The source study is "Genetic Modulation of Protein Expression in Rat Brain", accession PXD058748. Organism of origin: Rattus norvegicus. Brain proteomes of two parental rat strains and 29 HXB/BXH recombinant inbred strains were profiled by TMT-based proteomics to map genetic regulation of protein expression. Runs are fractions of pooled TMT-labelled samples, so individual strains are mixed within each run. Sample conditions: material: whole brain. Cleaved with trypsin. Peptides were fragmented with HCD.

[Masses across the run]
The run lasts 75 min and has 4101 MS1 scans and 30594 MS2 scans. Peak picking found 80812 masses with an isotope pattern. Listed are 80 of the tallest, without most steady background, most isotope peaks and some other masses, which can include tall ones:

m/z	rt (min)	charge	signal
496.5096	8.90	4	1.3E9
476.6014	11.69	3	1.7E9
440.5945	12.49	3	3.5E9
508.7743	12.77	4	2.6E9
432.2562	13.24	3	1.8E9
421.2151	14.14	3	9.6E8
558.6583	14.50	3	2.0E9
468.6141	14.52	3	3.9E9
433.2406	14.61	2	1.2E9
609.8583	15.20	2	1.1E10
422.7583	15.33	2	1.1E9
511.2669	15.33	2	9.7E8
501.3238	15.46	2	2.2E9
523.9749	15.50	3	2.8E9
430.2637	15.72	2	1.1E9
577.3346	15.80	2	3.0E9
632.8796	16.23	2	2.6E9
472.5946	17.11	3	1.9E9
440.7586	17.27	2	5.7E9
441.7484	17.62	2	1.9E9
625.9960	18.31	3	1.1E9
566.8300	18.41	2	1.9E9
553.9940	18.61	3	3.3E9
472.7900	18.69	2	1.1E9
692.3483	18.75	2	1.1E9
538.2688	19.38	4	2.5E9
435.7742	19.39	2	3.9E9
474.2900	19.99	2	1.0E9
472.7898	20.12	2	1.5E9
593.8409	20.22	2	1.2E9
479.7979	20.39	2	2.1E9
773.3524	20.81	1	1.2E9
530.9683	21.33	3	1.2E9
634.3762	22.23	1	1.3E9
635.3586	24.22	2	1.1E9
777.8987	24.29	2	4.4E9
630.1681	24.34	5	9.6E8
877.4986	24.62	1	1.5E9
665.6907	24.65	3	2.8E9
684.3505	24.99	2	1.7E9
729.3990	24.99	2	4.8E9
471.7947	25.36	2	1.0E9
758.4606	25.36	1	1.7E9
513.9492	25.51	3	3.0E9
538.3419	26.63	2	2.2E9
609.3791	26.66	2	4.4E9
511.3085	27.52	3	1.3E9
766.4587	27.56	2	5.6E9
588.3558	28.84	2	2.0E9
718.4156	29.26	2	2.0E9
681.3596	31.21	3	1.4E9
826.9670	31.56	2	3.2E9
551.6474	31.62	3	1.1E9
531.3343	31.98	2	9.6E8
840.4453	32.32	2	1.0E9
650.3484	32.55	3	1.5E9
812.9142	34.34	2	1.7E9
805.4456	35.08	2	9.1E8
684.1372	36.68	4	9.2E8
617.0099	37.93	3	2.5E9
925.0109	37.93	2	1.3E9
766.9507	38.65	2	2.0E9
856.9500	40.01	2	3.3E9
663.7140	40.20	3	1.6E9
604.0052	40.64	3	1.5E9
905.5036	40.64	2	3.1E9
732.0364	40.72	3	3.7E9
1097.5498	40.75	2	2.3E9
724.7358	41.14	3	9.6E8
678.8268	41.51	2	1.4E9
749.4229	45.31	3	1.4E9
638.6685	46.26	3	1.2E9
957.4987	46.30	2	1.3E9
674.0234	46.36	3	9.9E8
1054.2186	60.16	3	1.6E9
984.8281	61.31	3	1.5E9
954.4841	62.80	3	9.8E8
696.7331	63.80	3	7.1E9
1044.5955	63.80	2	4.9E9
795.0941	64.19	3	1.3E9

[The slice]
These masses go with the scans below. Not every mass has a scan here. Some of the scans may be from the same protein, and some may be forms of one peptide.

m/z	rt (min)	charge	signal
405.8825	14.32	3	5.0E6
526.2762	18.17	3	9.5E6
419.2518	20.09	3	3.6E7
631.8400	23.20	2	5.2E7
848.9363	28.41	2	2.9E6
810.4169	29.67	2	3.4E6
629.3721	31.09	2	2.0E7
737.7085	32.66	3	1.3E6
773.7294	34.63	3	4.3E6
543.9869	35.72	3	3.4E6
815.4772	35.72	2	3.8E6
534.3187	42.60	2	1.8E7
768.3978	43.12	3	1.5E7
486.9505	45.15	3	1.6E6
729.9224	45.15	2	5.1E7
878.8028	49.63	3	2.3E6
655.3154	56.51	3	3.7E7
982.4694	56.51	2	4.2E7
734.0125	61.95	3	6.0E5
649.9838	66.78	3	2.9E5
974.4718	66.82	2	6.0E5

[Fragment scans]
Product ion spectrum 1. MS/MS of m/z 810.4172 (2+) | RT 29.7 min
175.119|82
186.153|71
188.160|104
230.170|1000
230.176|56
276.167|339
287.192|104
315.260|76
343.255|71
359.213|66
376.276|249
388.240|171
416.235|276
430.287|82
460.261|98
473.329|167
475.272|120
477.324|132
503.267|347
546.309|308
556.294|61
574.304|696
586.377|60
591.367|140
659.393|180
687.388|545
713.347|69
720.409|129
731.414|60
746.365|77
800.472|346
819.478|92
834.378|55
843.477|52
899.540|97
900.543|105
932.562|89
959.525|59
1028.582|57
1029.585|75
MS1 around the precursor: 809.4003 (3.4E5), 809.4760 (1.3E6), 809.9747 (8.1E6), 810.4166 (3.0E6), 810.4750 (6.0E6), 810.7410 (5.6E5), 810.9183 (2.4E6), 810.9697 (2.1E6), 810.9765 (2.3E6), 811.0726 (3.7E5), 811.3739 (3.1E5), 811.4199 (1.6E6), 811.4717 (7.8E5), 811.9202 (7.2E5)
Ranking: {"[TMT6plex]-ISVGAEGPSMADTR": 0.90}
Peak annotations:
175.119 → y1
276.167 → y2
834.378 → y8
343.255 → b1
430.287 → b2
586.377 → b4
843.477 → b7
315.260 → a1
230.170 → tag ion

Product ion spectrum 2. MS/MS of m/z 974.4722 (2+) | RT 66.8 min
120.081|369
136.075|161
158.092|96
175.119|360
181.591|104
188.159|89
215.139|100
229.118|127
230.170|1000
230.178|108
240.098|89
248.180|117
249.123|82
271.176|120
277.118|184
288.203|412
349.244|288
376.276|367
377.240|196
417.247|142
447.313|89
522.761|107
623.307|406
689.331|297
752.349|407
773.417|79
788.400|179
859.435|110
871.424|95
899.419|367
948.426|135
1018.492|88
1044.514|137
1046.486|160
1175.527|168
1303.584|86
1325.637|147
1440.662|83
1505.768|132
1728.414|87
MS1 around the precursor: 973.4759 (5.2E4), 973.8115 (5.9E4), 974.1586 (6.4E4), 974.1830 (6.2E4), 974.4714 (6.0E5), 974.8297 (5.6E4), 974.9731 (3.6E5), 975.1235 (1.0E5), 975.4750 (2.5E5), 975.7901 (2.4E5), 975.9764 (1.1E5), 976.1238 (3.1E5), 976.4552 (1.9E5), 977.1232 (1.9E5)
Ranking: {"[TMT6plex]-FMDEFFEQVEEIR": 0.99}
Peak annotations:
175.119 → y1
288.203 → y2
417.247 → y3
773.417 → y6
1325.637 → y10
1440.662 → y11
377.240 → b1
623.307 → b3
752.349 → b4
899.419 → b5
1046.486 → b6
1175.527 → b7
1303.584 → b8
158.092 → y1-NH3
271.176 → y2-NH3
349.244 → a1
871.424 → a5
1018.492 → a6
229.118 → VE internal
249.123 → EF-CO internal
277.118 → EF internal
120.081 → imm(F)
230.170 → tag ion

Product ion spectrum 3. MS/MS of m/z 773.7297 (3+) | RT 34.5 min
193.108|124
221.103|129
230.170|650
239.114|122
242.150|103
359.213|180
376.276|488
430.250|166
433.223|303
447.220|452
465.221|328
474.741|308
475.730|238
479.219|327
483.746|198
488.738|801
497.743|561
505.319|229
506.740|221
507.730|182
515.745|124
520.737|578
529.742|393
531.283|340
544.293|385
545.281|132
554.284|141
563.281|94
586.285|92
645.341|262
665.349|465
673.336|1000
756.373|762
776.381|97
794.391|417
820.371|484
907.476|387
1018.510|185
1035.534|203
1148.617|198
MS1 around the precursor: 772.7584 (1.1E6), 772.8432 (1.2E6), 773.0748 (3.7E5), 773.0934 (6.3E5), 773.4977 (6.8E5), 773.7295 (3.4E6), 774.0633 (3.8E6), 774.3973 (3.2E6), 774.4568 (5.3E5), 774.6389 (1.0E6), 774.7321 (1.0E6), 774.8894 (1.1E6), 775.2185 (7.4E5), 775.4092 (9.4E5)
Ranking: {"[TMT6plex]-EANEM[Oxidation]HTLLQLEC[Carbamidomethyl]EK[TMT6plex]": 0.99}
Peak annotations:
376.276 → y1
505.319 → y2
665.349 → y3
794.391 → y4
907.476 → y5
1035.534 → y6
1148.617 → y7
359.213 → b1
430.250 → b2
544.293 → b3
673.336 → b4
820.371 → b5
479.219 → b6²⁺
529.742 → b7²⁺
586.285 → b8²⁺
776.381 → y4-H2O
1018.510 → y6-NH3
756.373 → b5-CH4SO
520.737 → b7-H2O²⁺
645.341 → a4
221.103 → HT-H2O internal
239.114 → HT internal
242.150 → LQ internal
230.170 → tag ion

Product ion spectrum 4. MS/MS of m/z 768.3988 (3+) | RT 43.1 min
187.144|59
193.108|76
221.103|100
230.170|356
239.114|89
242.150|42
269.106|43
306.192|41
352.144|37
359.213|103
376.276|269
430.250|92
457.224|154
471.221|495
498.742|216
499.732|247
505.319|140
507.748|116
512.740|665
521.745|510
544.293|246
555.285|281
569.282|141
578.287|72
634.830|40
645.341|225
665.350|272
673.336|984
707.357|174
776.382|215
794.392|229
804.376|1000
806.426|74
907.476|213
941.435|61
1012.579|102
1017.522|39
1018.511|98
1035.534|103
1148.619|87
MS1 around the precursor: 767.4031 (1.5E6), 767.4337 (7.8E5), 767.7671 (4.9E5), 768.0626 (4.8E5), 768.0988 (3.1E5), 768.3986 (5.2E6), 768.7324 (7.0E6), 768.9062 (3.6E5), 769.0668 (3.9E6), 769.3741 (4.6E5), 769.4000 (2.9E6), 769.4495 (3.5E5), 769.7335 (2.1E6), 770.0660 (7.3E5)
Against scan 3, this peptide measures about 15.99 Da lighter. The peaks in common include that scan's b4, y1, y2, y3, y4, y5, y6 and y7. Moved by the same mass, divided by the ion's charge: scan 3's b5 to 804.376, b6²⁺ to 471.221, b7²⁺ to 521.745, b8²⁺ to 578.287.
Ranking: {"[TMT6plex]-EANEMHTLLQLEC[Carbamidomethyl]EK[TMT6plex]": 0.99}
Peak annotations:
376.276 → y1
505.319 → y2
665.350 → y3
794.392 → y4
907.476 → y5
1035.534 → y6
1148.619 → y7
359.213 → b1
430.250 → b2
544.293 → b3
673.336 → b4
804.376 → b5
941.435 → b6
471.221 → b6²⁺
521.745 → b7²⁺
578.287 → b8²⁺
634.830 → b9²⁺
776.382 → y4-H2O
1017.522 → y6-H2O
1018.511 → y6-NH3
512.740 → b7-H2O²⁺
569.282 → b8-H2O²⁺
645.341 → a4
221.103 → HT-H2O internal
239.114 → HT internal
242.150 → LQ internal
269.106 → MH internal
230.170 → tag ion

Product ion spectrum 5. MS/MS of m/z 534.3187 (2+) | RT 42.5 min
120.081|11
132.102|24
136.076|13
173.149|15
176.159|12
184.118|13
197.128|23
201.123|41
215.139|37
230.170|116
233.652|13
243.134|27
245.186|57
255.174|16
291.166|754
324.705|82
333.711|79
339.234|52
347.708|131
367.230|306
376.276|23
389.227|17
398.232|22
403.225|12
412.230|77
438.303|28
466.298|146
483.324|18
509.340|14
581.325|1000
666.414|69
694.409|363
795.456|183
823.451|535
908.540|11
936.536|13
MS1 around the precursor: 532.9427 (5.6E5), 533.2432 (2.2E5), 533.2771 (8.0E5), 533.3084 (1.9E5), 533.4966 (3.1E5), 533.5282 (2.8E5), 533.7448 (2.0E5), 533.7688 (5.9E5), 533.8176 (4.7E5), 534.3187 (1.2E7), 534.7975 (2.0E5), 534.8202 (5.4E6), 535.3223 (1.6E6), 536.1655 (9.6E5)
Ranking: {"[TMT6plex]-HVDLEIL": 0.99}
Peak annotations:
132.102 → y1
245.186 → y2
367.230 → b1
466.298 → b2
581.325 → b3
694.409 → b4
347.708 → b4²⁺
823.451 → b5
412.230 → b5²⁺
936.536 → b6
403.225 → b5-H2O²⁺
339.234 → a1
438.303 → a2
666.414 → a4
795.456 → a5
908.540 → a6
215.139 → LE-CO internal
243.134 → LE internal
230.170 → tag ion

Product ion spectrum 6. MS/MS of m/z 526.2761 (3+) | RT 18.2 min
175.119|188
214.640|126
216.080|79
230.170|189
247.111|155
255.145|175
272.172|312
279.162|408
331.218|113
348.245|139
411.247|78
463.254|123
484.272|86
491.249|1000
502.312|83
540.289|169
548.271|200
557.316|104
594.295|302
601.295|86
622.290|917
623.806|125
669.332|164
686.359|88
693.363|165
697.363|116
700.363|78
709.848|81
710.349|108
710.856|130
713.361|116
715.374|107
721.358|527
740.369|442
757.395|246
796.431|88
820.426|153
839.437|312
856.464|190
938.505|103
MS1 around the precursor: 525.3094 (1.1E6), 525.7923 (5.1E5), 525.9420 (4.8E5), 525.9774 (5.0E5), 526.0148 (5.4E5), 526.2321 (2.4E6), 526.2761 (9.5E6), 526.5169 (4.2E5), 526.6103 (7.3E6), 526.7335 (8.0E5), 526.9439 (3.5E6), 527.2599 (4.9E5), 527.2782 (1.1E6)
Ranking: {"[TMT6plex]-TC[Carbamidomethyl]MVVAEERPR": 0.99}
Peak annotations:
175.119 → y1
272.172 → y2
214.640 → y3²⁺
557.316 → y4
279.162 → y4²⁺
686.359 → y5
757.395 → y6
856.464 → y7
623.806 → y10²⁺
331.218 → b1
491.249 → b2
622.290 → b3
721.358 → b4
820.426 → b5
255.145 → y2-NH3
411.247 → y3-NH3
540.289 → y4-NH3
669.332 → y5-NH3
740.369 → y6-NH3
839.437 → y7-NH3
938.505 → y8-NH3
463.254 → a2
594.295 → a3
693.363 → a4
230.170 → tag ion

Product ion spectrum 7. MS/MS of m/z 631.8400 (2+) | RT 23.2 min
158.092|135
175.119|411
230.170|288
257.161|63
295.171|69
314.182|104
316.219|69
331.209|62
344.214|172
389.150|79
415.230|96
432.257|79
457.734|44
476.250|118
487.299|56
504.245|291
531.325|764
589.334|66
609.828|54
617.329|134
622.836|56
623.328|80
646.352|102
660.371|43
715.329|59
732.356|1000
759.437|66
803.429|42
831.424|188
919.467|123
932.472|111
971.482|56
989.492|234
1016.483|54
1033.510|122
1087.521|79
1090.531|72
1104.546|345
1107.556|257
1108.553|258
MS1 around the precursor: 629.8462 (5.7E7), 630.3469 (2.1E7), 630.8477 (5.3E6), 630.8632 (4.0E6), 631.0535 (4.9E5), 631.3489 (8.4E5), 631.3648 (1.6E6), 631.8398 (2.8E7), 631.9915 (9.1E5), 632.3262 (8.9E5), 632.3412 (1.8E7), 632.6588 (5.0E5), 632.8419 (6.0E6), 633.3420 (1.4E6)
Ranking: {"[TMT6plex]-NC[Carbamidomethyl]IDVTGVR": 0.99}
Peak annotations:
175.119 → y1
331.209 → y3
432.257 → y4
531.325 → y5
646.352 → y6
759.437 → y7
919.467 → y8
344.214 → b1
504.245 → b2
617.329 → b3
732.356 → b4
831.424 → b5
932.472 → b6
989.492 → b7
158.092 → y1-NH3
257.161 → y2-NH3
314.182 → y3-NH3
415.230 → y4-NH3
715.329 → b4-NH3
971.482 → b7-H2O
316.219 → a1
476.250 → a2
589.334 → a3
803.429 → a5
622.836 → prec-H2O²⁺
623.328 → prec-NH3²⁺
389.150 → C[Carbamidomethyl]ID internal
230.170 → tag ion

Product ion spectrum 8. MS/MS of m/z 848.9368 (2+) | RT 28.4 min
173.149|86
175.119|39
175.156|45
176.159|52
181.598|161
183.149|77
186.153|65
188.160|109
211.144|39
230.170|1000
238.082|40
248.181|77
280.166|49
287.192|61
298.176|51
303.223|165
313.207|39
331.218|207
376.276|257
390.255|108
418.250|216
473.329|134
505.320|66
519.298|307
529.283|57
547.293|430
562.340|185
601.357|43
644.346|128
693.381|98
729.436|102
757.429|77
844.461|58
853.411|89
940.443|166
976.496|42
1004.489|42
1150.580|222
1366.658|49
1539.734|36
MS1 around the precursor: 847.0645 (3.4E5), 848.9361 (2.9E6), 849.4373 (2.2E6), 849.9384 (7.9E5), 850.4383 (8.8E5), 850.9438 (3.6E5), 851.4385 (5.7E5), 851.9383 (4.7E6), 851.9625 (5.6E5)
Ranking: {"[TMT6plex]-TSEPLSC[Carbamidomethyl]MGEK[TMT6plex]": 0.99}
Peak annotations:
376.276 → y1
505.320 → y2
562.340 → y3
693.381 → y4
853.411 → y5
940.443 → y6
1150.580 → y8
1366.658 → y10
331.218 → b1
418.250 → b2
547.293 → b3
644.346 → b4
757.429 → b5
844.461 → b6
1004.489 → b7
529.283 → b3-H2O
303.223 → a1
390.255 → a2
519.298 → a3
729.436 → a5
976.496 → a7
183.149 → PL-CO internal
211.144 → PL internal
280.166 → PLS-H2O internal
298.176 → PLS internal
230.170 → tag ion

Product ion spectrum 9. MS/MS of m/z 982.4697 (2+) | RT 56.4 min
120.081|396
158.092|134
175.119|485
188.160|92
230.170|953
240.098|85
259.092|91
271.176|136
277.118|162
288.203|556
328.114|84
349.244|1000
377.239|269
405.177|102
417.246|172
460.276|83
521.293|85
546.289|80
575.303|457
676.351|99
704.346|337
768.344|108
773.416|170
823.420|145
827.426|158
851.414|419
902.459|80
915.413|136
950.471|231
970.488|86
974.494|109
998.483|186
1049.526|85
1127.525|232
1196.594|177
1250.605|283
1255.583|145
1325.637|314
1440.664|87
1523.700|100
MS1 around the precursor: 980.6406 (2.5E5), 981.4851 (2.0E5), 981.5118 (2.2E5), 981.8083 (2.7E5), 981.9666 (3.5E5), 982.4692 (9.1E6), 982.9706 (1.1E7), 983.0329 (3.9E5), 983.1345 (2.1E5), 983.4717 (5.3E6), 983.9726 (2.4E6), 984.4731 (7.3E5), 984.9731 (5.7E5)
Relative to scan 2, this peptide measures about 15.99 Da heavier. Recurring here: scan 2's b1, y1, y2, y3, y6, y10 and y11. Moved by the same mass: scan 2's b4 to 768.344, b5 to 915.413.
Ranking: {"[TMT6plex]-FM[Oxidation]DEFFEQVEEIR": 0.99}
Peak annotations:
175.119 → y1
288.203 → y2
417.246 → y3
546.289 → y4
773.416 → y6
902.459 → y7
1049.526 → y8
1196.594 → y9
1325.637 → y10
1440.664 → y11
377.239 → b1
768.344 → b4
915.413 → b5
158.092 → y1-NH3
271.176 → y2-NH3
1523.700 → y12-CH4SO
460.276 → b2-CH4SO
575.303 → b3-CH4SO
704.346 → b4-CH4SO
851.414 → b5-CH4SO
998.483 → b6-CH4SO
1127.525 → b7-CH4SO
1255.583 → b8-CH4SO
349.244 → a1
950.471 → prec-CH4SO²⁺
259.092 → EE internal
277.118 → EF internal
405.177 → FEQ internal
120.081 → imm(F)
230.170 → tag ion

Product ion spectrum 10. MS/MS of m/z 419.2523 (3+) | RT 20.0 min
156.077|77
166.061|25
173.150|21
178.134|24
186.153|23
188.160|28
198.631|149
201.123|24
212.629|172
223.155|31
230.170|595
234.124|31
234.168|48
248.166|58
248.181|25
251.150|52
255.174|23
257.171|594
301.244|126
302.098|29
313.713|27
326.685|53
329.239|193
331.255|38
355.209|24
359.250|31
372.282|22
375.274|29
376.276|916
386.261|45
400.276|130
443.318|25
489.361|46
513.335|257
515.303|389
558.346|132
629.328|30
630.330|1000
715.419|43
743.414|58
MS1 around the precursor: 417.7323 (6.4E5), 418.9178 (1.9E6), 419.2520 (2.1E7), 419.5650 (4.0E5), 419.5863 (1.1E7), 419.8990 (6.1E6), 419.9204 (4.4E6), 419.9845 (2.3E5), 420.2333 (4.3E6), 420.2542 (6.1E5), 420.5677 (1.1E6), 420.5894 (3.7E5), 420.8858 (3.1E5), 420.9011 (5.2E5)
Ranking: {"[TMT6plex]-VADDLHK[TMT6plex]": 0.99}
Peak annotations:
376.276 → y1
513.335 → y2
257.171 → y2²⁺
313.713 → y3²⁺
329.239 → b1
400.276 → b2
515.303 → b3
630.330 → b4
743.414 → b5
359.250 → y1-NH3
301.244 → a1
372.282 → a2
715.419 → a5
223.155 → LH-CO internal
251.150 → LH internal
302.098 → ADD internal
230.170 → tag ion

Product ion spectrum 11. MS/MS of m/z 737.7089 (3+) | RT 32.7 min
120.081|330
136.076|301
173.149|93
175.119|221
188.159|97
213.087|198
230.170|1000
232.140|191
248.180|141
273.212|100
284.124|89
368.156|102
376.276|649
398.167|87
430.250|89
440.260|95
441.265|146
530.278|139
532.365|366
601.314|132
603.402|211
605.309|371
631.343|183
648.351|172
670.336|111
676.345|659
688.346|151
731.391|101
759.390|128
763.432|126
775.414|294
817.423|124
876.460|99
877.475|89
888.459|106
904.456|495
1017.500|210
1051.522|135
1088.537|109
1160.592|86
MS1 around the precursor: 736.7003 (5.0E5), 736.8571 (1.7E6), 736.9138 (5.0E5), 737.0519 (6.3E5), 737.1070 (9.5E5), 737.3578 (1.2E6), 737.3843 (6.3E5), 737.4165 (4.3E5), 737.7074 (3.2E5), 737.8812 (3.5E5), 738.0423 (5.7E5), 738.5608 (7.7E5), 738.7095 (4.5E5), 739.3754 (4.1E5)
Ranking: {"[TMT6plex]-SSSNAVEFPDANC[Carbamidomethyl]AGVK[TMT6plex]": 0.99}
Peak annotations:
376.276 → y1
532.365 → y3
603.402 → y4
763.432 → y5
877.475 → y6
1160.592 → y9
605.309 → b4
676.345 → b5
775.414 → b6
904.456 → b7
1051.522 → b8
759.390 → y12-H2O²⁺
648.351 → a5
876.460 → a7
213.087 → PD internal
284.124 → PDA internal
398.167 → PDAN internal
120.081 → imm(F)
230.170 → tag ion

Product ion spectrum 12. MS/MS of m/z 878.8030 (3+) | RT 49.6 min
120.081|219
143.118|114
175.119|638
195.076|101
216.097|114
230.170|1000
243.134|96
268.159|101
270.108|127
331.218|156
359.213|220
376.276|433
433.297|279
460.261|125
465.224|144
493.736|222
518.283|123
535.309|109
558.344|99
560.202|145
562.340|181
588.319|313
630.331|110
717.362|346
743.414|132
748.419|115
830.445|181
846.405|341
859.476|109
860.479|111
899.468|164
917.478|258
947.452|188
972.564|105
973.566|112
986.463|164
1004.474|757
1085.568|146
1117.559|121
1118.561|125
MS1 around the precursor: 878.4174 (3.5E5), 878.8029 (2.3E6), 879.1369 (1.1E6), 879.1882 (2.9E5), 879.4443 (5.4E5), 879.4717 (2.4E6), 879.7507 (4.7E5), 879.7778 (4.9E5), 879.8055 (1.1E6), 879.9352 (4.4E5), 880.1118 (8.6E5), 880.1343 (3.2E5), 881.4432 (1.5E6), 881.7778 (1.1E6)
Ranking: {"[TMT6plex]-ETQEETGIEASQLIVLEGFRR": 0.99}
Peak annotations:
175.119 → y1
331.218 → y2
535.309 → y4
268.159 → y4²⁺
359.213 → b1
460.261 → b2
588.319 → b3
717.362 → b4
846.405 → b5
947.452 → b6
1004.474 → b7
1117.559 → b8
518.283 → y4-NH3
859.476 → y7-NH3
972.564 → y8-NH3
986.463 → b7-H2O
216.097 → SQ internal
243.134 → IE internal
120.081 → imm(F)
230.170 → tag ion
860.479 → y7-NH3 isotope
973.566 → y8-NH3 isotope
1118.561 → b8 isotope

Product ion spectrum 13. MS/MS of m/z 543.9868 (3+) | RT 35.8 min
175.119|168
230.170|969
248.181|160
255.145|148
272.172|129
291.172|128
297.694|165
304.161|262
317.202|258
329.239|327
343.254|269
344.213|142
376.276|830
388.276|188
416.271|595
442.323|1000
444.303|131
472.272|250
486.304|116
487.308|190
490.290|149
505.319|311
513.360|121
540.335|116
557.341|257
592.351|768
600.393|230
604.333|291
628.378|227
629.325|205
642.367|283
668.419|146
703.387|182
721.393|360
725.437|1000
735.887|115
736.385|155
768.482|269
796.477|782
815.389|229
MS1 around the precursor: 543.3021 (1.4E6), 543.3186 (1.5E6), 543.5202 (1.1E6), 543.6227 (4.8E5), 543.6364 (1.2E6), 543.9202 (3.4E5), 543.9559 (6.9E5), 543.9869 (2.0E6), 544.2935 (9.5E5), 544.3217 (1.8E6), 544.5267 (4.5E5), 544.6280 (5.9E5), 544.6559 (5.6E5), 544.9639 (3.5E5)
Ranking: {"[TMT6plex]-VIPEGALESEK[TMT6plex]": 0.99}
Peak annotations:
376.276 → y1
505.319 → y2
592.351 → y3
721.393 → y4
329.239 → b1
442.323 → b2
668.419 → b4
725.437 → b5
796.477 → b6
487.308 → y2-H2O
703.387 → y4-H2O
768.482 → a6
230.170 → tag ion

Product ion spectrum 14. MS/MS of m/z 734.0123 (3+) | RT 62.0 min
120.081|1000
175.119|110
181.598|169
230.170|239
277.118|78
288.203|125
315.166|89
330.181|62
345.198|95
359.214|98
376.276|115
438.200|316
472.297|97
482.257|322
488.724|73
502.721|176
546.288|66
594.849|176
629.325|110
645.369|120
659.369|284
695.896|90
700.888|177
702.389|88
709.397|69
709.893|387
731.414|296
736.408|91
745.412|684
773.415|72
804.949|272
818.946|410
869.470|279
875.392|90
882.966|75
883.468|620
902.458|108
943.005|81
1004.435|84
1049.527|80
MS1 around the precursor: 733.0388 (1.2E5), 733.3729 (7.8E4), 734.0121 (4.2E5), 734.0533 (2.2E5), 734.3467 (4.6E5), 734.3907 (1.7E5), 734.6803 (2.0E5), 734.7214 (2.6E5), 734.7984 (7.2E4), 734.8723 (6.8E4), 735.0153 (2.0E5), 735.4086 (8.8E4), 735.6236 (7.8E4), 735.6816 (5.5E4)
Against scan 2, this peptide measures about 252.09 Da heavier. Shared peaks include that scan's y1, y2 and y6. Moved by the same mass: scan 2's b1 to 629.325 (b3 here), b3 to 875.392 (b5 here), b4 to 1004.435 (b6 here).
Ranking: {"[TMT6plex]-DHFMDEFFEQVEEIR": 0.99}
Peak annotations:
175.119 → y1
288.203 → y2
546.288 → y4
773.415 → y6
902.458 → y7
1049.527 → y8
345.198 → b1
482.257 → b2
629.325 → b3
315.166 → b3²⁺
875.392 → b5
438.200 → b5²⁺
1004.435 → b6
502.721 → b6²⁺
120.081 → imm(F)
230.170 → tag ion

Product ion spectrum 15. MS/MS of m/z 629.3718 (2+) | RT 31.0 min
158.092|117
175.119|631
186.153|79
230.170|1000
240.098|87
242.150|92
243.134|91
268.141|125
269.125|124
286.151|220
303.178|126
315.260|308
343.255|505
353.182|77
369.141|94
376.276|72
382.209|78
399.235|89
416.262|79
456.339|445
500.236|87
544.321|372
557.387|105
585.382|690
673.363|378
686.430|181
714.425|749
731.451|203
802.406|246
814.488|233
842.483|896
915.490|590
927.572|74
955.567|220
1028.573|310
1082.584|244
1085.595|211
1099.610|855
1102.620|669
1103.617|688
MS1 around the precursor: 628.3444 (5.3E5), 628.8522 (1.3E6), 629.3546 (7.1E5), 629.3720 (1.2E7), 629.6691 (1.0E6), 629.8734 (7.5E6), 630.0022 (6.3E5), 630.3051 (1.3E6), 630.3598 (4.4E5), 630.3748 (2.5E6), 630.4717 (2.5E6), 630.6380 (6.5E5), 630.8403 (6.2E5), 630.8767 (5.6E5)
Ranking: {"[TMT6plex]-LLEEQLQR": 0.99}
Peak annotations:
175.119 → y1
303.178 → y2
416.262 → y3
544.321 → y4
673.363 → y5
802.406 → y6
915.490 → y7
343.255 → b1
456.339 → b2
585.382 → b3
714.425 → b4
842.483 → b5
955.567 → b6
158.092 → y1-NH3
286.151 → y2-NH3
399.235 → y3-NH3
315.260 → a1
557.387 → a3
686.430 → a4
814.488 → a5
927.572 → a6
242.150 → QL internal
243.134 → LE internal
500.236 → LEEQ internal
230.170 → tag ion

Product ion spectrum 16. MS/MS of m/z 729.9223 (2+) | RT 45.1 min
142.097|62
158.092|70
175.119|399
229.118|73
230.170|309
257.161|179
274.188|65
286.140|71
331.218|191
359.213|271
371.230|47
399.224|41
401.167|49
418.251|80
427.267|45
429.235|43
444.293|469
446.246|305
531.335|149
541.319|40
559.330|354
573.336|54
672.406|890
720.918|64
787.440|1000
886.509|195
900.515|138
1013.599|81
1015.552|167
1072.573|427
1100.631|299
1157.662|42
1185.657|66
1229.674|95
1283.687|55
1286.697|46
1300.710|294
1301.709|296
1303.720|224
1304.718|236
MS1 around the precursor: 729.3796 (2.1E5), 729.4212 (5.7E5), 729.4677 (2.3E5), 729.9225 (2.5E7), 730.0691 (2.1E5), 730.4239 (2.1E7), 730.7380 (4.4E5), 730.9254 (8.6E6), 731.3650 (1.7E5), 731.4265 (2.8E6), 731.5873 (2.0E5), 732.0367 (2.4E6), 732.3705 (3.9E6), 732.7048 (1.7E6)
Ranking: {"[TMT6plex]-ESIIDVEGIVR": 0.99}
Peak annotations:
175.119 → y1
274.188 → y2
444.293 → y4
573.336 → y5
900.515 → y8
1013.599 → y9
1100.631 → y10
359.213 → b1
446.246 → b2
559.330 → b3
787.440 → b5
886.509 → b6
1015.552 → b7
1072.573 → b8
1185.657 → b9
158.092 → y1-NH3
257.161 → y2-NH3
427.267 → y4-NH3
541.319 → b3-H2O
331.218 → a1
418.251 → a2
531.335 → a3
1157.662 → a9
720.918 → prec-H2O²⁺
229.118 → ID internal
286.140 → VEG internal
399.224 → VEGI internal
401.167 → DVEG internal
429.235 → SIID internal
230.170 → tag ion

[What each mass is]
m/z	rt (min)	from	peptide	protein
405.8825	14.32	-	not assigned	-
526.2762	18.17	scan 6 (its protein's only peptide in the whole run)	[TMT6plex]-TC[Carbamidomethyl]MVVAEERPR	Dip2a (rests on one peptide)
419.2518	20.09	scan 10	[TMT6plex]-VADDLHK[TMT6plex]	Ktn1
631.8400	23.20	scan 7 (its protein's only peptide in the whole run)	[TMT6plex]-NC[Carbamidomethyl]IDVTGVR	Lman2 (rests on one peptide)
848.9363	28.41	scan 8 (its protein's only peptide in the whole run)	[TMT6plex]-TSEPLSC[Carbamidomethyl]MGEK[TMT6plex]	Nacad (rests on one peptide)
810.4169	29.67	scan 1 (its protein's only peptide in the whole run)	[TMT6plex]-ISVGAEGPSMADTR	Oplah (rests on one peptide)
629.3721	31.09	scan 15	[TMT6plex]-LLEEQLQR	Ktn1
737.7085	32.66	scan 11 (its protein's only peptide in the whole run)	[TMT6plex]-SSSNAVEFPDANC[Carbamidomethyl]AGVK[TMT6plex]	Luzp1 (rests on one peptide)
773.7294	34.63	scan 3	[TMT6plex]-EANEM[Oxidation]HTLLQLEC[Carbamidomethyl]EK[TMT6plex]	Ktn1
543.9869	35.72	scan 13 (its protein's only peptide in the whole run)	[TMT6plex]-VIPEGALESEK[TMT6plex]	Adnp (rests on one peptide)
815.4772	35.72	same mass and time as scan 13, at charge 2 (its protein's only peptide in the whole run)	[TMT6plex]-VIPEGALESEK[TMT6plex]	Adnp (rests on one peptide)
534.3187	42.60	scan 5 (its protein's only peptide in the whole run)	[TMT6plex]-HVDLEIL	Slc30a9 (rests on one peptide)
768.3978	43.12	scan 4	[TMT6plex]-EANEMHTLLQLEC[Carbamidomethyl]EK[TMT6plex]	Ktn1
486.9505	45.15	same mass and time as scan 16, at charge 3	[TMT6plex]-ESIIDVEGIVR	Dars1
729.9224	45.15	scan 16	[TMT6plex]-ESIIDVEGIVR	Dars1
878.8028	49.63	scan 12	[TMT6plex]-ETQEETGIEASQLIVLEGFRR	Nudt2
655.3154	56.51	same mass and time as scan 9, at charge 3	[TMT6plex]-FM[Oxidation]DEFFEQVEEIR	Stx1b (or a close relative)
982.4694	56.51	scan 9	[TMT6plex]-FM[Oxidation]DEFFEQVEEIR	Stx1b (or a close relative)
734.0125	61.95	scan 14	[TMT6plex]-DHFMDEFFEQVEEIR	Stx1b
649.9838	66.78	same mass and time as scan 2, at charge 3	[TMT6plex]-FMDEFFEQVEEIR	Stx1b (or a close relative)
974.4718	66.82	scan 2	[TMT6plex]-FMDEFFEQVEEIR	Stx1b (or a close relative)

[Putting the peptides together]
- Scans 2, 9 and 14: 2 peptides of Syntaxin-1B (Stx1b, P61265). These scans cover residues 26-40 of its 288 residues. 1 of the peptides could also come from a close relative.
- Scans 3, 4, 10 and 15: 3 peptides of Kinectin 1 (Ktn1, A0A8I6A4W2). These scans cover residues 686-693, 1098-1112 and 1253-1259 of its 1325 residues.